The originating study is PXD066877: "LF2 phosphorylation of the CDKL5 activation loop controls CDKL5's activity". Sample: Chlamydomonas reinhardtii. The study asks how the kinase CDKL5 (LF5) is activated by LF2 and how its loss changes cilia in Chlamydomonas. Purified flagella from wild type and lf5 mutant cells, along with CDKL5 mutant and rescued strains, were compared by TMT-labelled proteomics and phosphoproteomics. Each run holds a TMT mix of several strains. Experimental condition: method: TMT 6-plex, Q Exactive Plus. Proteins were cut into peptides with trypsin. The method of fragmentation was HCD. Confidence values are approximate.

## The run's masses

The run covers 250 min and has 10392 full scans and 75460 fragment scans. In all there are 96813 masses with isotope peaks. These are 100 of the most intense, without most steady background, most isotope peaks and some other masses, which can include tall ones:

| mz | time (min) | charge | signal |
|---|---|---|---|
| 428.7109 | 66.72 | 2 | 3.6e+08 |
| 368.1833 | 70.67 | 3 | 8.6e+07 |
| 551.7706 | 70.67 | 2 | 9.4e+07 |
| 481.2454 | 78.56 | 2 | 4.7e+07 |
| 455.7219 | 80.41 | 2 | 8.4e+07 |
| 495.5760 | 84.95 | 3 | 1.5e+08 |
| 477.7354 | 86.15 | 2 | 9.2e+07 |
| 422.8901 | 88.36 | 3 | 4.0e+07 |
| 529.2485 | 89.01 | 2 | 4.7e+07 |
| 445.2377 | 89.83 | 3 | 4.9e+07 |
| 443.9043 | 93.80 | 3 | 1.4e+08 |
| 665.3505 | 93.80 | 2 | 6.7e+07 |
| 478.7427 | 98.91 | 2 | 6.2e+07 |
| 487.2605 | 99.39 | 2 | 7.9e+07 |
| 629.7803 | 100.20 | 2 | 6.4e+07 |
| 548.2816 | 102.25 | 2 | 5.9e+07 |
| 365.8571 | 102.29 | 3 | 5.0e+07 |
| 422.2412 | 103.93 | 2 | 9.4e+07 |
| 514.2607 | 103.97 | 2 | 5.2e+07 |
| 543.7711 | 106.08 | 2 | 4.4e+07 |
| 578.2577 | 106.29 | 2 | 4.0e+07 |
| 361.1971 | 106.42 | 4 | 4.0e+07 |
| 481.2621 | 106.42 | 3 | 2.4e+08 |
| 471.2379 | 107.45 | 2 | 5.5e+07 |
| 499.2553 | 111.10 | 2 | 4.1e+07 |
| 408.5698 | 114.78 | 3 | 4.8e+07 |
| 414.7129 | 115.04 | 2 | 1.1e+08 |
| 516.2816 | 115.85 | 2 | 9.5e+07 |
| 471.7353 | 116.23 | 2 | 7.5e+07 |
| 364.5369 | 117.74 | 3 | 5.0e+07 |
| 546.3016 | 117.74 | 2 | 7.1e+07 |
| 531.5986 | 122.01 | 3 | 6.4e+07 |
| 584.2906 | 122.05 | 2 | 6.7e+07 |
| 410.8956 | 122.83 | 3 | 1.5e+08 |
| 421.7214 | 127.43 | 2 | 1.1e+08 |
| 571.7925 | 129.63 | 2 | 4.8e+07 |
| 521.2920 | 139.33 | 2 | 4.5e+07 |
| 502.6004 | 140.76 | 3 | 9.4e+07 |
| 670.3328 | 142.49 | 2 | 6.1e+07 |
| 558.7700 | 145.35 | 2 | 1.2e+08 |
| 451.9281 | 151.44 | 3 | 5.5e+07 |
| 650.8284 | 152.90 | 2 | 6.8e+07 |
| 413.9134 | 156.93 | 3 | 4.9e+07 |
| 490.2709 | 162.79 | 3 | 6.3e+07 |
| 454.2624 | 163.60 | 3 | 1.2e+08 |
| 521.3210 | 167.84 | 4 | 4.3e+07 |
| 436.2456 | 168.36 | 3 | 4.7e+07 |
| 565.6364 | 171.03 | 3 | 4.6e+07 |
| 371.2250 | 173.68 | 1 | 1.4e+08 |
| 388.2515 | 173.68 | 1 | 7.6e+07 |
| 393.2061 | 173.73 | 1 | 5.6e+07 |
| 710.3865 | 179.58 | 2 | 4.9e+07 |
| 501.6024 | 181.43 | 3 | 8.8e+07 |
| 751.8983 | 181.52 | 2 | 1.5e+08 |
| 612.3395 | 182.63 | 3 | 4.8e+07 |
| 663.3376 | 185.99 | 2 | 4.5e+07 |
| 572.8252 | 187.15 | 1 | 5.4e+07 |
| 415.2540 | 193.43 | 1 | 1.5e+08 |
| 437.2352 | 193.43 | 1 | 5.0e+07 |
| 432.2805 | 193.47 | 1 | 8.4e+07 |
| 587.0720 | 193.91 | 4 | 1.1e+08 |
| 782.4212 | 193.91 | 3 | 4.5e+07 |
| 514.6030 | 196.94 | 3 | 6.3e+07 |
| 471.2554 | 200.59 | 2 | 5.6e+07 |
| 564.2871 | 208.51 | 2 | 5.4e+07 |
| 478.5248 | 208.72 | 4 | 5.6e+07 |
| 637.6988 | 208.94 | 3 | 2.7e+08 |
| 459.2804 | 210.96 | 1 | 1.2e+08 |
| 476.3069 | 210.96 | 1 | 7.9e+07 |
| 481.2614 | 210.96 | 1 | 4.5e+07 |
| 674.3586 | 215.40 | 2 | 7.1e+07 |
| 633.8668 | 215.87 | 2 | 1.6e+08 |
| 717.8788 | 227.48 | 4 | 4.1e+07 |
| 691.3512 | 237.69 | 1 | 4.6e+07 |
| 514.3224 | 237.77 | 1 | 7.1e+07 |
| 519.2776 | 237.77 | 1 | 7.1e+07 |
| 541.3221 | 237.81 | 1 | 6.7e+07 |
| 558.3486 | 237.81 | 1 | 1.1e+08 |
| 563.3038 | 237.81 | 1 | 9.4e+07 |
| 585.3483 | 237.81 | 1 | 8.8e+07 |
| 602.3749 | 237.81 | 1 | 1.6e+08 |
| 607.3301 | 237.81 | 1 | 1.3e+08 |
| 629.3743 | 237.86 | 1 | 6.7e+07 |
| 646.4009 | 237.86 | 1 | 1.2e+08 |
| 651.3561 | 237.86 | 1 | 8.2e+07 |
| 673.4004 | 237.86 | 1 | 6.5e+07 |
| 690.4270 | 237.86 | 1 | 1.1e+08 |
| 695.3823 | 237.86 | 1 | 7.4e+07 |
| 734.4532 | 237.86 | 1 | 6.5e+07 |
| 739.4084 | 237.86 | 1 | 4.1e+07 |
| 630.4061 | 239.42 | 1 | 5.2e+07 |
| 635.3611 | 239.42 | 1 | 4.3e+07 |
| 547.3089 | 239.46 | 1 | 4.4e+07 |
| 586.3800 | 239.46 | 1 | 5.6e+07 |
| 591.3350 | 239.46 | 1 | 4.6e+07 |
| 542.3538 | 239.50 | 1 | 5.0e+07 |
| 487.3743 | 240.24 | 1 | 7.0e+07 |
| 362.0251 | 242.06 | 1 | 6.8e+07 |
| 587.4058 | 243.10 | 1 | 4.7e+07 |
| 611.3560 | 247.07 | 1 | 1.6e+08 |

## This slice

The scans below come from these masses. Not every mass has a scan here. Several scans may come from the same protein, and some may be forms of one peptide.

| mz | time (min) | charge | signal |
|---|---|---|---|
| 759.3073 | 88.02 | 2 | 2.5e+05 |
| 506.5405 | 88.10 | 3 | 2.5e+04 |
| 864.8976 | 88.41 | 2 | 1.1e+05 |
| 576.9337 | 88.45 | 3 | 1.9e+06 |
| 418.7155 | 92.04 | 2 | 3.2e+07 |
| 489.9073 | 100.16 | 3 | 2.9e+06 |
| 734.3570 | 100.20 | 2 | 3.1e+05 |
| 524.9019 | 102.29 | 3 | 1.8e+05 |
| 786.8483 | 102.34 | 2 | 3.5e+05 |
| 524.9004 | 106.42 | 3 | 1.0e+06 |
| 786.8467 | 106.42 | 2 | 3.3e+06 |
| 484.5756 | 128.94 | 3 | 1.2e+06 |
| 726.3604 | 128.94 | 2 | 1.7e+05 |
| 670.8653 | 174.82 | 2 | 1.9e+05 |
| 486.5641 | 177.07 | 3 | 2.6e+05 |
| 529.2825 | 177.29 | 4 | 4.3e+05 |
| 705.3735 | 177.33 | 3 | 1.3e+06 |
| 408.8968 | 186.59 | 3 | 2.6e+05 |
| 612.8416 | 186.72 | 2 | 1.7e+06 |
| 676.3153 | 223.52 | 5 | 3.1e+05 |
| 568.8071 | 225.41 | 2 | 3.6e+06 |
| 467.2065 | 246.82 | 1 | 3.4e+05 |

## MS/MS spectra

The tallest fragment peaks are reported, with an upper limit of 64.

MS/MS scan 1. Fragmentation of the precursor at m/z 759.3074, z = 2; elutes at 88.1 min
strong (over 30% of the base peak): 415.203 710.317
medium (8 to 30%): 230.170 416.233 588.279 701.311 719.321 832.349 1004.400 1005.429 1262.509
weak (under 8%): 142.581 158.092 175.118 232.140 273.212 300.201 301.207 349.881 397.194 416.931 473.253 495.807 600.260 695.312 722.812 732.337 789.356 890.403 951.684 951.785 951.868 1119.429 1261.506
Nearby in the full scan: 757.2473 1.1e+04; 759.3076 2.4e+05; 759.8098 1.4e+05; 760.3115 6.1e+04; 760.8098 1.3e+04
Best candidate: (tmt)-ADGDSGGTDGGS(ph)GR (99%)
Fragment matches:
| m/z | ion |
|---|---|
| 175.118 | y1 |
| 232.140 | y2 |
| 301.207 | b1 |
| 416.233 | b2 |
| 473.253 | b3 |
| 588.279 | b4 |
| 732.337 | b6 |
| 789.356 | b7 |
| 890.403 | b8 |
| 1005.429 | b9 |
| 158.092 | y1-17 |
| 415.203 | y5-98 |
| 832.349 | y10-98 |
| 1004.400 | y12-98 |
| 1119.429 | y13-98 |
| 273.212 | a1 |
| 710.317 | precursor-98(2+) |
| 230.170 | cleaved tag |

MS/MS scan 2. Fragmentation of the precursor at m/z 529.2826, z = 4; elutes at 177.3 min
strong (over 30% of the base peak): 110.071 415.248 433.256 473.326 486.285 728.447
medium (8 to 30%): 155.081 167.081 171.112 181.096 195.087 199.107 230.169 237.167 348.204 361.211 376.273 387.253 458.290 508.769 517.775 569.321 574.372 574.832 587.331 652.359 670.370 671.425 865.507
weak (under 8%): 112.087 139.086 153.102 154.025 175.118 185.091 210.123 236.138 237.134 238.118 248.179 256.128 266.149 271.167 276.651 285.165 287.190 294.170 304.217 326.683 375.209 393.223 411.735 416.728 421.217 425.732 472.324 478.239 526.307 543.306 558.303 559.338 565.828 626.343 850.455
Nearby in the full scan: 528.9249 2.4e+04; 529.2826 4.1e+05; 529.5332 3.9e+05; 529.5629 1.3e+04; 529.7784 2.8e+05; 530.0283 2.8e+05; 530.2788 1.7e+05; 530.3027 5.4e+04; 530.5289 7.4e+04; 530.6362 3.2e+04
Best candidate: (tmt)-GQATT(ph)PTPSVHGPTPK(tmt) (60%) or (tmt)-GQATTPT(ph)PSVHGPTPK(tmt) (35%)
Too few site-determining ions to place the modification firmly.
Fragment matches, taking the likeliest candidate:
| m/z | ion |
|---|---|
| 376.273 | y1 |
| 473.326 | y2 |
| 237.167 | y2(2+) |
| 574.372 | y3 |
| 671.425 | y4 |
| 728.447 | y5 |
| 865.507 | y6 |
| 433.256 | y6(2+) |
| 526.307 | y8(2+) |
| 574.832 | y9(2+) |
| 287.190 | b1 |
| 415.248 | b2 |
| 486.285 | b3 |
| 587.331 | b4 |
| 565.828 | y9-18(2+) |
| 569.321 | b4-18 |
| 670.370 | b5-98 |
| 387.253 | a2 |
| 458.290 | a3 |
| 559.338 | a4 |
| 155.081 | GP internal |
| 167.081 | PS-18 internal |
| 171.112 | PT-28 internal |
| 181.096 | PT-18 internal |
| 185.091 | PS internal |
| 195.087 | HG internal |
| 199.107 | PT internal |
| 237.134 | VH internal |
| 238.118 | GPT-18 internal |
| 256.128 | GPT internal |
| 421.217 | PSVH internal |
| 478.239 | PSVHG internal |
| 110.071 | imm(H) |
| 230.169 | cleaved tag |

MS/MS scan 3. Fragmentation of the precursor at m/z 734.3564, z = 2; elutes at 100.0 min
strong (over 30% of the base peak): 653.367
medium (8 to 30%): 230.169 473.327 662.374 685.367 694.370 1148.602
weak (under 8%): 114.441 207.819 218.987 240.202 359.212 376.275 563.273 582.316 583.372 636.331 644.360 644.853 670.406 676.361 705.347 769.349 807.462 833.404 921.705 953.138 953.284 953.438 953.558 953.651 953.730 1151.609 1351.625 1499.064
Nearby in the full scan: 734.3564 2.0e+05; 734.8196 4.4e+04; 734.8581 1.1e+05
Best candidate: (tmt)-EGM(ox)HS(ph)QPK(tmt) (99%)
Fragment matches:
| m/z | ion |
|---|---|
| 376.275 | y1 |
| 473.327 | y2 |
| 359.212 | b1 |
| 563.273 | b3 |
| 670.406 | y4-98 |
| 807.462 | y5-98 |
| 636.331 | b4-64 |
| 769.349 | b5-98 |
| 685.367 | precursor-98(2+) |
| 230.169 | cleaved tag |

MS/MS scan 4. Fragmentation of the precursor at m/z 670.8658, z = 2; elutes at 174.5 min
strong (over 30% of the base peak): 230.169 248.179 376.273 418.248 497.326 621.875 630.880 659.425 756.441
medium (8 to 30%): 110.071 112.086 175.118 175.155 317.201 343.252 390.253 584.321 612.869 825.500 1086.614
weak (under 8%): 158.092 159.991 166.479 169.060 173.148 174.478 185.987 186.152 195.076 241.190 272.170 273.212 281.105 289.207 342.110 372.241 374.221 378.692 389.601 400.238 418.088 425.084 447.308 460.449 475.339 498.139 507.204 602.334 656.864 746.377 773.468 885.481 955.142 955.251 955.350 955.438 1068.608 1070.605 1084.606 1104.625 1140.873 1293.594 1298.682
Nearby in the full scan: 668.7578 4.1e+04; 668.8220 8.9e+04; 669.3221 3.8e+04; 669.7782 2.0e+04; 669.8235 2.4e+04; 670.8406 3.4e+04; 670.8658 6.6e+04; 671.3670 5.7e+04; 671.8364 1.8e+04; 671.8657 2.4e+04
Best candidate: (tmt)-STPS(ph)PSVK(tmt) (75%)
Fragment matches:
| m/z | ion |
|---|---|
| 376.273 | y1 |
| 475.339 | y2 |
| 659.425 | y4 |
| 317.201 | b1 |
| 418.248 | b2 |
| 825.500 | y6-98 |
| 400.238 | b2-18 |
| 584.321 | b4-98 |
| 289.207 | a1 |
| 390.253 | a2 |
| 621.875 | precursor-98(2+) |
| 230.169 | cleaved tag |

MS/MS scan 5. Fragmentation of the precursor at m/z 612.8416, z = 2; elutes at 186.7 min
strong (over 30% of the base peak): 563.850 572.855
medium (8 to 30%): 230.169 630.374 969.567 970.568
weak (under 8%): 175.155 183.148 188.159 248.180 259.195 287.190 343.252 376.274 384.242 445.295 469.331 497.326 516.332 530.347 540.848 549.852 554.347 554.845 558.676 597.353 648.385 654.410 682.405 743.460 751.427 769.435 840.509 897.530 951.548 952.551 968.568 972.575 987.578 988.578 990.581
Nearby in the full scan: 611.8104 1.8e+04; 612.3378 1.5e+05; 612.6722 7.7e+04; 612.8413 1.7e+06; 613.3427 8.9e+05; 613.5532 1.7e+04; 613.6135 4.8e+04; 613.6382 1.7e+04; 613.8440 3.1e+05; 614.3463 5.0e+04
Best candidate: (tmt)-GPIGGAS(ph)K(tmt) (99%)
Fragment matches:
| m/z | ion |
|---|---|
| 376.274 | y1 |
| 287.190 | b1 |
| 384.242 | b2 |
| 497.326 | b3 |
| 554.347 | b4 |
| 682.405 | b6 |
| 445.295 | y2-98 |
| 516.332 | y3-98 |
| 630.374 | y5-98 |
| 743.460 | y6-98 |
| 840.509 | y7-98 |
| 751.427 | b7-98 |
| 259.195 | a1 |
| 469.331 | a3 |
| 654.410 | a6 |
| 563.850 | precursor-98(2+) |
| 230.169 | cleaved tag |

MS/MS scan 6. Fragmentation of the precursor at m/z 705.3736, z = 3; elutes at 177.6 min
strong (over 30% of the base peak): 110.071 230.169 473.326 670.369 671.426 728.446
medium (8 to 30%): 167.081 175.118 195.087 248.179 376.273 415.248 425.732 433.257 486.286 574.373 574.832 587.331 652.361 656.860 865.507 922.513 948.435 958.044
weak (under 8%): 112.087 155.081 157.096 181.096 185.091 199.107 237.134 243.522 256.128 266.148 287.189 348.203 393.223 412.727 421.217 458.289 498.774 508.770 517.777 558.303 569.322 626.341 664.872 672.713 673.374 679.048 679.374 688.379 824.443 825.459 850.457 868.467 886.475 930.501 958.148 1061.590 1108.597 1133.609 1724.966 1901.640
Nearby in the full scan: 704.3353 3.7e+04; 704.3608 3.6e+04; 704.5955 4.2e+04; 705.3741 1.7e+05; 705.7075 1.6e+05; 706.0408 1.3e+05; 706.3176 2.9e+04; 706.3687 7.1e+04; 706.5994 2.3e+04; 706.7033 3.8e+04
Best candidate: (tmt)-GQATTPT(ph)PSVHGPTPK(tmt) (95%)
Fragment matches:
| m/z | ion |
|---|---|
| 376.273 | y1 |
| 473.326 | y2 |
| 574.373 | y3 |
| 671.426 | y4 |
| 728.446 | y5 |
| 865.507 | y6 |
| 433.257 | y6(2+) |
| 574.832 | y9(2+) |
| 287.189 | b1 |
| 415.248 | b2 |
| 486.286 | b3 |
| 587.331 | b4 |
| 688.379 | b5 |
| 664.872 | y11-98(2+) |
| 569.322 | b4-18 |
| 670.369 | b5-18 |
| 868.467 | b7-98 |
| 948.435 | b7-18 |
| 458.289 | a3 |
| 672.713 | precursor-98(3+) |
| 155.081 | GP internal |
| 157.096 | PS-28 internal |
| 167.081 | PS-18 internal |
| 181.096 | TP-18 internal |
| 185.091 | PS internal |
| 195.087 | HG internal |
| 199.107 | TP internal |
| 237.134 | VH internal |
| 256.128 | GPT internal |
| 421.217 | PSVH internal |
| 110.071 | imm(H) |
| 230.169 | cleaved tag |

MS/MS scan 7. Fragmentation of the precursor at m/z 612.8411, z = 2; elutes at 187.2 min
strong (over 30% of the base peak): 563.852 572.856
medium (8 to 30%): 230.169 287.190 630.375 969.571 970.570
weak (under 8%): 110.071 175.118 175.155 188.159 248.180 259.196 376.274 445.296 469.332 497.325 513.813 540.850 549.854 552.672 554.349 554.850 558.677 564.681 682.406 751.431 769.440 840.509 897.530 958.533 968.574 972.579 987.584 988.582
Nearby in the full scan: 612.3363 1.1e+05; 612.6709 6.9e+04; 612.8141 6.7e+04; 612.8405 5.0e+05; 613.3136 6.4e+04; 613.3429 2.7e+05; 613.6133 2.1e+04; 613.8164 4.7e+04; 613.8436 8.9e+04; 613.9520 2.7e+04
The same precursor as scan 5. The peaks in common include scan 5's b1, b3, b4, b6 and y1.
Best candidate: (tmt)-GPIGGAS(ph)K(tmt) (99%)
Fragment matches:
| m/z | ion |
|---|---|
| 376.274 | y1 |
| 287.190 | b1 |
| 497.325 | b3 |
| 554.349 | b4 |
| 682.406 | b6 |
| 445.296 | y2-98 |
| 630.375 | y5-98 |
| 840.509 | y7-98 |
| 751.431 | b7-98 |
| 259.196 | a1 |
| 469.332 | a3 |
| 563.852 | precursor-98(2+) |
| 230.169 | cleaved tag |

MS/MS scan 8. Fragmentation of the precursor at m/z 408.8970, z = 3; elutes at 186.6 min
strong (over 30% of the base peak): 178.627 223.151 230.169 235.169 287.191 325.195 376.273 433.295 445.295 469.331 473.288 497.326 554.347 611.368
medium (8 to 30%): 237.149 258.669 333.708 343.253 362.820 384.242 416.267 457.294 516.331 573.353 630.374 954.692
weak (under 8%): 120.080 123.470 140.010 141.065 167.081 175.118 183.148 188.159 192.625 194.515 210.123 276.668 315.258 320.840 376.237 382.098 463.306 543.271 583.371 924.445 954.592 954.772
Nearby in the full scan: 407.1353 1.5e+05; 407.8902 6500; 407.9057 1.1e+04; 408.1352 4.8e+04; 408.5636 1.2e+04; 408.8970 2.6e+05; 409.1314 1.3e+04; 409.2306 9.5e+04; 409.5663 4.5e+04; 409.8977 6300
Same neutral mass as scan 5, in a different charge state and at about the same time. Shared peaks include scan 5's b1, b2, b3, b4 and y1.
Best candidate: (tmt)-GPIGGAS(ph)K(tmt) (99%)
Fragment matches:
| m/z | ion |
|---|---|
| 376.273 | y1 |
| 543.271 | y2 |
| 287.191 | b1 |
| 384.242 | b2 |
| 497.326 | b3 |
| 554.347 | b4 |
| 611.368 | b5 |
| 445.295 | y2-98 |
| 223.151 | y2-98(2+) |
| 516.331 | y3-98 |
| 258.669 | y3-98(2+) |
| 573.353 | y4-98 |
| 630.374 | y5-98 |
| 469.331 | a3 |
| 583.371 | a5 |
| 376.237 | precursor-98(3+) |
| 230.169 | cleaved tag |

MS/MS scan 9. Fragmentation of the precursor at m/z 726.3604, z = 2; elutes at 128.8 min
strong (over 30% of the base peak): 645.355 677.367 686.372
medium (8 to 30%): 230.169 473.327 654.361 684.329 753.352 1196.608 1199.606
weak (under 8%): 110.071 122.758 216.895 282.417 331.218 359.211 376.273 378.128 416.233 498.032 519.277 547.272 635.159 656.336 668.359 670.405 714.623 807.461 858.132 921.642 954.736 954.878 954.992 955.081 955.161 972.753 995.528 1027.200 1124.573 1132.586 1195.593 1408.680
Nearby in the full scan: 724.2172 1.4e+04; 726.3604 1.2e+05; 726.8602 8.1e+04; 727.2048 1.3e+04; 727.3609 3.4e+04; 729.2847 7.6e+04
Relative to scan 3, the neutral mass is about 15.99 Da lighter. Recurring here: scan 3's b1, y1 and y2. Moved by the same mass: scan 3's b3 to 547.272.
Best candidate: (tmt)-EGMHS(ph)QPK(tmt) (99%)
Fragment matches:
| m/z | ion |
|---|---|
| 376.273 | y1 |
| 473.327 | y2 |
| 359.211 | b1 |
| 416.233 | b2 |
| 547.272 | b3 |
| 684.329 | b4 |
| 670.405 | y4-98 |
| 807.461 | y5-98 |
| 995.528 | y7-98 |
| 753.352 | b5-98 |
| 331.218 | a1 |
| 519.277 | a3 |
| 656.336 | a4 |
| 677.367 | precursor-98(2+) |
| 110.071 | imm(H) |
| 230.169 | cleaved tag |

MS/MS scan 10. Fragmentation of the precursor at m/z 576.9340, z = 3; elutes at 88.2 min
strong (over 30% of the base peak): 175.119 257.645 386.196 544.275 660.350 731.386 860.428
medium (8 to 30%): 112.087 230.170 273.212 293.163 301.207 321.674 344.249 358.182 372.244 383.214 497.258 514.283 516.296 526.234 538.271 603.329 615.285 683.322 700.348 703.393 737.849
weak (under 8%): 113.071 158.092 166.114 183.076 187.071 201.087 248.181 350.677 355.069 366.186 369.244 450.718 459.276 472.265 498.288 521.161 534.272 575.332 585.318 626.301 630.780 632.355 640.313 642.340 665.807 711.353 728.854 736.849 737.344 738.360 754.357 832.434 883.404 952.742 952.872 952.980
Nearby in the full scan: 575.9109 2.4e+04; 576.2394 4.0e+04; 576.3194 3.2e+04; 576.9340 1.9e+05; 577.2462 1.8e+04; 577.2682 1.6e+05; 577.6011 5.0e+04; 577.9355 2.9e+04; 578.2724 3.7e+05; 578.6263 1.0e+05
Best candidate: (tmt)-AASGSGAEAGEGGS(ph)RR (99%)
Fragment matches:
| m/z | ion |
|---|---|
| 175.119 | y1 |
| 166.114 | y2(2+) |
| 301.207 | b1 |
| 372.244 | b2 |
| 459.276 | b3 |
| 516.296 | b4 |
| 603.329 | b5 |
| 660.350 | b6 |
| 731.386 | b7 |
| 860.428 | b8 |
| 158.092 | y1-17 |
| 514.283 | y5-98 |
| 257.645 | y5-98(2+) |
| 700.348 | y7-98 |
| 350.677 | y7-98(2+) |
| 386.196 | y8-98(2+) |
| 450.718 | y9-98(2+) |
| 665.807 | y15-98(2+) |
| 498.288 | b4-18 |
| 585.318 | b5-18 |
| 642.340 | b6-18 |
| 728.854 | b15-98(2+) |
| 273.212 | a1 |
| 344.249 | a2 |
| 575.332 | a5 |
| 632.355 | a6 |
| 703.393 | a7 |
| 832.434 | a8 |
| 544.275 | precursor-98(3+) |
| 183.076 | AE-18 internal |
| 187.071 | GE internal |
| 201.087 | AE internal |
| 112.087 | imm(R-17) |
| 230.170 | cleaved tag |

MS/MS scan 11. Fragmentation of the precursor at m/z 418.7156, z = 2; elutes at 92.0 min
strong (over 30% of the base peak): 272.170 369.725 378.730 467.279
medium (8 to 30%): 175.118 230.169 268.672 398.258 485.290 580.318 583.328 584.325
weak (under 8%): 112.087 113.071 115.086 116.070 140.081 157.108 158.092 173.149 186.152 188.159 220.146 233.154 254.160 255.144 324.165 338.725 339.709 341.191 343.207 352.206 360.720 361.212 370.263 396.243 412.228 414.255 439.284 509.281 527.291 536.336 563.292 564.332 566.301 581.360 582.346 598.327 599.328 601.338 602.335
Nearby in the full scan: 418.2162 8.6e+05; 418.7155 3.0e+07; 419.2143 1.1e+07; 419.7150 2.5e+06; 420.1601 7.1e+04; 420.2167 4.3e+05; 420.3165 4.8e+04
Best candidate: no reliable match

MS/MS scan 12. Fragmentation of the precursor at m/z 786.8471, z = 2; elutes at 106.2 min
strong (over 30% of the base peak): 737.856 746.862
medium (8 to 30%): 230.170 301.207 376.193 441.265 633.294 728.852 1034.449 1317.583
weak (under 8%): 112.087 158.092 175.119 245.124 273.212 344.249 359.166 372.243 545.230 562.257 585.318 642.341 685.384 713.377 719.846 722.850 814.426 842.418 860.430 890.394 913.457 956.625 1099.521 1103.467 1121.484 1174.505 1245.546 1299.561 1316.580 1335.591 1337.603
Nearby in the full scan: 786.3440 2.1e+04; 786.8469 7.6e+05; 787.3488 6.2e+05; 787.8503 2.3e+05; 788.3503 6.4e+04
Relative to scan 10, the neutral mass is about 156.10 Da lighter. The peaks in common include that scan's b1, b2 and y1.
Best candidate: (tmt)-AAS(ph)GSGAEAGEGGSR (98%)
Fragment matches:
| m/z | ion |
|---|---|
| 175.119 | y1 |
| 376.193 | y4 |
| 562.257 | y6 |
| 633.294 | y7 |
| 890.394 | y10 |
| 1034.449 | y12 |
| 301.207 | b1 |
| 372.243 | b2 |
| 158.092 | y1-17 |
| 245.124 | y2-17 |
| 359.166 | y4-17 |
| 545.230 | y6-17 |
| 1103.467 | y13-98 |
| 1174.505 | y14-98 |
| 441.265 | b3-98 |
| 585.318 | b5-98 |
| 642.341 | b6-98 |
| 713.377 | b7-98 |
| 842.418 | b8-98 |
| 913.457 | b9-98 |
| 1099.521 | b11-98 |
| 273.212 | a1 |
| 344.249 | a2 |
| 737.856 | precursor-98(2+) |
| 112.087 | imm(R-17) |
| 230.170 | cleaved tag |

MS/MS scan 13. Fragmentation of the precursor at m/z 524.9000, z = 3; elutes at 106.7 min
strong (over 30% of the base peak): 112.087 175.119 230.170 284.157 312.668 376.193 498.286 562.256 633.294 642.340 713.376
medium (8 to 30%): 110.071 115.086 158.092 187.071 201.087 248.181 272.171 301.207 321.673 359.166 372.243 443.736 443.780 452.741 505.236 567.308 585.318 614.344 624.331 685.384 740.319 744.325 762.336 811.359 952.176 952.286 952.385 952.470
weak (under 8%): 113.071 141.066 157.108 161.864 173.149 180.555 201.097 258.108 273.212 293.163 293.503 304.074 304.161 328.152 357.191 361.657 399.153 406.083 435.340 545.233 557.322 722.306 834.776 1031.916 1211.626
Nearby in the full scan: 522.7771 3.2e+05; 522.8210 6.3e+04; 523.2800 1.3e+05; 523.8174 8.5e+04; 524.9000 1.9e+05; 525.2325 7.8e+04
Same neutral mass as scan 12, in a different charge state. Recurring here: that scan's b1, b2, y1, y4, y6 and y7.
Best candidate: (tmt)-AAS(ph)GSGAEAGEGGSR (90%) or (tmt)-AASGS(ph)GAEAGEGGSR (5%)
Too few site-determining ions to place the modification firmly.
Fragment matches, taking the likeliest candidate:
| m/z | ion |
|---|---|
| 175.119 | y1 |
| 376.193 | y4 |
| 505.236 | y5 |
| 562.256 | y6 |
| 633.294 | y7 |
| 762.336 | y8 |
| 301.207 | b1 |
| 372.243 | b2 |
| 740.319 | b6 |
| 811.359 | b7 |
| 157.108 | y1-18 |
| 158.092 | y1-17 |
| 359.166 | y4-17 |
| 545.233 | y6-17 |
| 744.325 | y8-18 |
| 498.286 | b4-98 |
| 585.318 | b5-98 |
| 642.340 | b6-98 |
| 722.306 | b6-18 |
| 713.376 | b7-98 |
| 273.212 | a1 |
| 187.071 | GE internal |
| 201.087 | AE internal |
| 258.108 | GAE internal |
| 112.087 | imm(R-17) |
| 230.170 | cleaved tag |

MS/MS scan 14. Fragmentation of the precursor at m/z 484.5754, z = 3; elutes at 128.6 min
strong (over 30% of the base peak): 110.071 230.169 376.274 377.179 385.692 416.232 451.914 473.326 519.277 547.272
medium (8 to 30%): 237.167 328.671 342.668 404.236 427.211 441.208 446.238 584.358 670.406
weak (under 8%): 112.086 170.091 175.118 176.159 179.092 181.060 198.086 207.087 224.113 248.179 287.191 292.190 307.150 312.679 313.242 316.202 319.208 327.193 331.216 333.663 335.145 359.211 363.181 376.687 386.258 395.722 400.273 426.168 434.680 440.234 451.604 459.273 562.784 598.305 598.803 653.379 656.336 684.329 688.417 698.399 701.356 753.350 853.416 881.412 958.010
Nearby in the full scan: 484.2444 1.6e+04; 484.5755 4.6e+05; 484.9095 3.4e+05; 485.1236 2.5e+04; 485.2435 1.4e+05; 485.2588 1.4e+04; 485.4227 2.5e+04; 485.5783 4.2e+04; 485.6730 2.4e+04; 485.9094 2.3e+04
Same neutral mass as scan 9, at another charge and at about the same time. Recurring here: that scan's b1, b2, b3, b4, y1 and y2.
Best candidate: (tmt)-EGMHS(ph)QPK(tmt) (99%)
Fragment matches:
| m/z | ion |
|---|---|
| 376.274 | y1 |
| 473.326 | y2 |
| 237.167 | y2(2+) |
| 359.211 | b1 |
| 416.232 | b2 |
| 547.272 | b3 |
| 684.329 | b4 |
| 342.668 | b4(2+) |
| 426.168 | b5(2+) |
| 584.358 | y3-17 |
| 670.406 | y4-98 |
| 404.236 | y5-98(2+) |
| 333.663 | b4-18(2+) |
| 753.350 | b5-98 |
| 377.179 | b5-98(2+) |
| 881.412 | b6-98 |
| 441.208 | b6-98(2+) |
| 331.216 | a1 |
| 519.277 | a3 |
| 656.336 | a4 |
| 451.914 | precursor-98(3+) |
| 110.071 | imm(H) |
| 230.169 | cleaved tag |

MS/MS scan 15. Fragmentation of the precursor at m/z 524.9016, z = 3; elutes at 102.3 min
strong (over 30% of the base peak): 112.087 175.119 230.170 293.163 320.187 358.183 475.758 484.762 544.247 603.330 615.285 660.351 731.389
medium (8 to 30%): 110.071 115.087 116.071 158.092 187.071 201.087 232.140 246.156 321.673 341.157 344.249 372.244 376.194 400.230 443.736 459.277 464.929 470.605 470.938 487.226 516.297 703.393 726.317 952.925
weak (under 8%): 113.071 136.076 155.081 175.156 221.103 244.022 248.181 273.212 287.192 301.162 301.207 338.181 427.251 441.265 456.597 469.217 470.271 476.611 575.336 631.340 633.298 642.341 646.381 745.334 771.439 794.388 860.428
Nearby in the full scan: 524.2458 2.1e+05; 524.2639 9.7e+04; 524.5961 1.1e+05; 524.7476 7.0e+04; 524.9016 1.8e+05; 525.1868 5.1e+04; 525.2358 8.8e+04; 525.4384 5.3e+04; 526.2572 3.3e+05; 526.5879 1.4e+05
Same neutral mass as scan 12, in a different charge state, but 4 min earlier. A modification may sit on another residue here, which would move the fragments between the two sites. The peaks in common include scan 12's b1, b2 and y1.
Best candidate: (tmt)-AASGSGAEAGEGGS(ph)R (99%)
Fragment matches:
| m/z | ion |
|---|---|
| 175.119 | y1 |
| 301.207 | b1 |
| 372.244 | b2 |
| 459.277 | b3 |
| 516.297 | b4 |
| 603.330 | b5 |
| 660.351 | b6 |
| 731.389 | b7 |
| 860.428 | b8 |
| 158.092 | y1-17 |
| 301.162 | y3-98 |
| 358.183 | y4-98 |
| 487.226 | y5-98 |
| 544.247 | y6-98 |
| 615.285 | y7-98 |
| 441.265 | b3-18 |
| 642.341 | b6-18 |
| 273.212 | a1 |
| 344.249 | a2 |
| 575.336 | a5 |
| 703.393 | a7 |
| 187.071 | GE internal |
| 201.087 | AE internal |
| 112.087 | imm(R-17) |
| 230.170 | cleaved tag |

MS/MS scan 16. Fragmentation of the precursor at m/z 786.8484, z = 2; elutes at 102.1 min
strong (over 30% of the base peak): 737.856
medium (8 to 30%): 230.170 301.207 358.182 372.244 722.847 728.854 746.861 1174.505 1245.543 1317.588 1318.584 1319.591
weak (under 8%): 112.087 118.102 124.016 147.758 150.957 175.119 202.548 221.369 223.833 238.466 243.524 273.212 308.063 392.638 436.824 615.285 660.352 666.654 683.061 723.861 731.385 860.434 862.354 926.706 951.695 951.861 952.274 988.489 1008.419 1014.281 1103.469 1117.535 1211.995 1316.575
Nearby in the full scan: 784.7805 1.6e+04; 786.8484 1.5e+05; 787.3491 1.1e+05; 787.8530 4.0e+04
The same neutral mass as scan 15, at another charge and at about the same time. The peaks in common include scan 15's b1, b2, b6, b7, b8 and y1.
Best candidate: (tmt)-AASGSGAEAGEGGS(ph)R (99%)
Fragment matches:
| m/z | ion |
|---|---|
| 175.119 | y1 |
| 301.207 | b1 |
| 372.244 | b2 |
| 660.352 | b6 |
| 731.385 | b7 |
| 860.434 | b8 |
| 988.489 | b10 |
| 1117.535 | b11 |
| 358.182 | y4-98 |
| 615.285 | y7-98 |
| 1103.469 | y13-98 |
| 1174.505 | y14-98 |
| 273.212 | a1 |
| 737.856 | precursor-98(2+) |
| 112.087 | imm(R-17) |
| 230.170 | cleaved tag |

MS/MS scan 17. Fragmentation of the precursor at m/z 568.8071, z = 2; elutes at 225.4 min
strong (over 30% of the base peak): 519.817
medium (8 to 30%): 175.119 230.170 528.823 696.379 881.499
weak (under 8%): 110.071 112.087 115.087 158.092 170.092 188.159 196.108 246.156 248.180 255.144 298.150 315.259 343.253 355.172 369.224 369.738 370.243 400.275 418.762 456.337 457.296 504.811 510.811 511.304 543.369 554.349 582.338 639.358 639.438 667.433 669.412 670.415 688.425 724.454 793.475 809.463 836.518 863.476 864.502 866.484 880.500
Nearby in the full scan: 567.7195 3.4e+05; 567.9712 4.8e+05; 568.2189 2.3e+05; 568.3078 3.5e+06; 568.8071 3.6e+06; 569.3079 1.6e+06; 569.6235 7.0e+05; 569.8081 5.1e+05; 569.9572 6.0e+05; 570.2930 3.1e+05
Best candidate: (tmt)-LGGPLGS(ph)AR (99%)
Fragment matches:
| m/z | ion |
|---|---|
| 175.119 | y1 |
| 246.156 | y2 |
| 343.253 | b1 |
| 400.275 | b2 |
| 457.296 | b3 |
| 554.349 | b4 |
| 667.433 | b5 |
| 724.454 | b6 |
| 158.092 | y1-17 |
| 582.338 | y6-98 |
| 639.358 | y7-98 |
| 696.379 | y8-98 |
| 793.475 | b7-98 |
| 315.259 | a1 |
| 639.438 | a5 |
| 519.817 | precursor-98(2+) |
| 112.087 | imm(R-17) |
| 230.170 | cleaved tag |

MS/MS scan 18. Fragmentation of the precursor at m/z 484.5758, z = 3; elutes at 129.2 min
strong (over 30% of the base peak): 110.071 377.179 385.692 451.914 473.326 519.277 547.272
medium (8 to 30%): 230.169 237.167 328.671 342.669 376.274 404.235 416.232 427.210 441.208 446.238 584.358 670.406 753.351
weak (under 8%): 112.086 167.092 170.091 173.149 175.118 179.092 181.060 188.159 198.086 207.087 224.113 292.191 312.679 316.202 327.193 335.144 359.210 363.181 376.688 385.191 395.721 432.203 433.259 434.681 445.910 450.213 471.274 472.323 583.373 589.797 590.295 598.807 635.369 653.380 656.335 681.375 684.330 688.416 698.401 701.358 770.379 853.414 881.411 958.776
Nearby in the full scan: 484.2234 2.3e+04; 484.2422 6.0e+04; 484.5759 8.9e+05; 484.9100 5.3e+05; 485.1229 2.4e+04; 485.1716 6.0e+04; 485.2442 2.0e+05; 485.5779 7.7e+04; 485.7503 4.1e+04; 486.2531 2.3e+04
The same neutral mass as scan 9, at another charge and at about the same time. The peaks in common include that scan's b1, b2, b3, b4, y1 and y2.
Best candidate: (tmt)-EGMHS(ph)QPK(tmt) (99%)
Fragment matches:
| m/z | ion |
|---|---|
| 376.274 | y1 |
| 473.326 | y2 |
| 237.167 | y2(2+) |
| 359.210 | b1 |
| 416.232 | b2 |
| 547.272 | b3 |
| 684.330 | b4 |
| 342.669 | b4(2+) |
| 583.373 | y3-18 |
| 584.358 | y3-17 |
| 670.406 | y4-98 |
| 404.235 | y5-98(2+) |
| 753.351 | b5-98 |
| 377.179 | b5-98(2+) |
| 881.411 | b6-98 |
| 441.208 | b6-98(2+) |
| 519.277 | a3 |
| 656.335 | a4 |
| 451.914 | precursor-98(3+) |
| 110.071 | imm(H) |
| 230.169 | cleaved tag |

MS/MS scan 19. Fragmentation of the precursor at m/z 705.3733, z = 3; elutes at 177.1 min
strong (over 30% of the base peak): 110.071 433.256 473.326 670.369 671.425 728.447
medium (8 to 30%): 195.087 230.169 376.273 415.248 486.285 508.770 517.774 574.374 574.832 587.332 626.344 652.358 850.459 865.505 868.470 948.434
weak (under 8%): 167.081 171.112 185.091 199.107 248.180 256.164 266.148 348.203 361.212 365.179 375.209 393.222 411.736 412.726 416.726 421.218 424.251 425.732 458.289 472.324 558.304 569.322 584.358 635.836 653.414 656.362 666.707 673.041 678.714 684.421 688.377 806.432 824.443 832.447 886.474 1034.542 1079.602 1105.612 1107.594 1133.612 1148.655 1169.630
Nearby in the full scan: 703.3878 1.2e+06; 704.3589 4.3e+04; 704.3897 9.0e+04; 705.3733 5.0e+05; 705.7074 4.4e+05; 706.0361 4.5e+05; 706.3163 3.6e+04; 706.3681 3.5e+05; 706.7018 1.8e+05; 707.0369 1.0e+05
Same precursor as scan 6. The peaks in common include that scan's y1, y2, y3, y4, y5, y6, y6(2+) and y9(2+).
Best candidate: (tmt)-GQATTPT(ph)PSVHGPTPK(tmt) (80%) or (tmt)-GQATT(ph)PTPSVHGPTPK(tmt) (15%)
Too few site-determining ions to place the modification firmly.
Fragment matches, taking the likeliest candidate:
| m/z | ion |
|---|---|
| 376.273 | y1 |
| 473.326 | y2 |
| 574.374 | y3 |
| 671.425 | y4 |
| 728.447 | y5 |
| 865.505 | y6 |
| 433.256 | y6(2+) |
| 1148.655 | y9 |
| 574.832 | y9(2+) |
| 415.248 | b2 |
| 486.285 | b3 |
| 587.332 | b4 |
| 688.377 | b5 |
| 653.414 | y4-18 |
| 424.251 | y6-18(2+) |
| 569.322 | b4-18 |
| 670.369 | b5-18 |
| 868.470 | b7-98 |
| 948.434 | b7-18 |
| 458.289 | a3 |
| 167.081 | PS-18 internal |
| 171.112 | TP-28 internal |
| 185.091 | PS internal |
| 195.087 | HG internal |
| 199.107 | TP internal |
| 421.218 | PSVH internal |
| 110.071 | imm(H) |
| 230.169 | cleaved tag |

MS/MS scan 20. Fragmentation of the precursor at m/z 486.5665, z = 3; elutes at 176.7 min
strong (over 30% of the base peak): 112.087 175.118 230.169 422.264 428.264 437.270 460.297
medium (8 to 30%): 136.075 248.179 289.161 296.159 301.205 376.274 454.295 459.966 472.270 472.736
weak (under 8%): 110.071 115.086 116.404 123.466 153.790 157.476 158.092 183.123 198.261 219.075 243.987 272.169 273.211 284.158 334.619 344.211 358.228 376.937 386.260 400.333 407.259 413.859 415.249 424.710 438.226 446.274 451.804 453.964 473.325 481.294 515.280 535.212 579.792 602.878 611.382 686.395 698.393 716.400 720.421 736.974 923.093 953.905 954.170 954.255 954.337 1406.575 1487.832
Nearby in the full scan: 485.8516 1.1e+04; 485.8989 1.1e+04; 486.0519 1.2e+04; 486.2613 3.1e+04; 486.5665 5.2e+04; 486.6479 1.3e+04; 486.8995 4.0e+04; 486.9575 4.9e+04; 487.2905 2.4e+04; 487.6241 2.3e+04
Best candidate: no confident match

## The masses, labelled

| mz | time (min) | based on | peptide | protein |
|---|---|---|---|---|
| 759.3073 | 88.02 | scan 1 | (tmt)-ADGDSGGTDGGS(ph)GR | RING-type domain-containing protein (A0A2K3E2M8) |
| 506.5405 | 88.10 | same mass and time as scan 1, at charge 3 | (tmt)-ADGDSGGTDGGS(ph)GR | RING-type domain-containing protein (A0A2K3E2M8) |
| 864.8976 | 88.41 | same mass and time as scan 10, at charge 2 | (tmt)-AASGSGAEAGEGGS(ph)RR | RING-type domain-containing protein (A0A2K3CSP6) |
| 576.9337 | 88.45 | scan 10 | (tmt)-AASGSGAEAGEGGS(ph)RR | RING-type domain-containing protein (A0A2K3CSP6) |
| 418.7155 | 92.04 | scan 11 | no label | - |
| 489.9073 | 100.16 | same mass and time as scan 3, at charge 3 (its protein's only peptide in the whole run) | (tmt)-EGM(ox)HS(ph)QPK(tmt) | Uncharacterized protein (A8IA26) (rests on one peptide) |
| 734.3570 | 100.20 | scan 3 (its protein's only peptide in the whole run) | (tmt)-EGM(ox)HS(ph)QPK(tmt) | Uncharacterized protein (A8IA26) (rests on one peptide) |
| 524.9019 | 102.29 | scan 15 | (tmt)-AASGSGAEAGEGGS(ph)R | RING-type domain-containing protein (A0A2K3CSP6) |
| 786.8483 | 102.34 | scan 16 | (tmt)-AASGSGAEAGEGGS(ph)R | RING-type domain-containing protein (A0A2K3CSP6) |
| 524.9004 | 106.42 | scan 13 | (tmt)-AAS(ph)GSGAEAGEGGSR (site uncertain) | RING-type domain-containing protein (A0A2K3CSP6) |
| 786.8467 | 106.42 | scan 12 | (tmt)-AAS(ph)GSGAEAGEGGSR | RING-type domain-containing protein (A0A2K3CSP6) |
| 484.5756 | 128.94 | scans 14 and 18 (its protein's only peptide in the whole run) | (tmt)-EGMHS(ph)QPK(tmt) | Uncharacterized protein (A8IA26) (rests on one peptide) |
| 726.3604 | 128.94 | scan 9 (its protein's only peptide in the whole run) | (tmt)-EGMHS(ph)QPK(tmt) | Uncharacterized protein (A8IA26) (rests on one peptide) |
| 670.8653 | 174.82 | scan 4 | (tmt)-STPS(ph)PSVK(tmt) (uncertain) | RING-type domain-containing protein (A0A2K3CSP6), if the peptide is right |
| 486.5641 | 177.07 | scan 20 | no label | - |
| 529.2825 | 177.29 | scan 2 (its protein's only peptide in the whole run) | (tmt)-GQATT(ph)PTPSVHGPTPK(tmt) (site uncertain) | Rieske domain-containing protein (A0A2K3DU59) (rests on one peptide) |
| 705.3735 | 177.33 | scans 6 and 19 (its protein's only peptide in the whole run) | (tmt)-GQATTPT(ph)PSVHGPTPK(tmt) | Rieske domain-containing protein (A0A2K3DU59) (rests on one peptide) |
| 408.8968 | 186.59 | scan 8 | (tmt)-GPIGGAS(ph)K(tmt) | IFT122 |
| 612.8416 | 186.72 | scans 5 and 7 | (tmt)-GPIGGAS(ph)K(tmt) | IFT122 |
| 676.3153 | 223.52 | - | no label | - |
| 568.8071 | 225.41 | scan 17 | (tmt)-LGGPLGS(ph)AR | IFT122 |
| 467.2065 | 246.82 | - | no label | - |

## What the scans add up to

- Scans 5, 7, 8 and 17: 2 peptides of Intraflagellar transport protein 122 homolog (IFT122, H9CTG6). These scans cover residues 1209-1225 of its 1239 residues.
- Scans 10, 12, 13, 15 and 16: 2 peptides of RING-type domain-containing protein (CHLRE_16g649150v5, A0A2K3CSP6). These scans cover residues 516-531 of its 649 residues. Scan 4 may belong here too.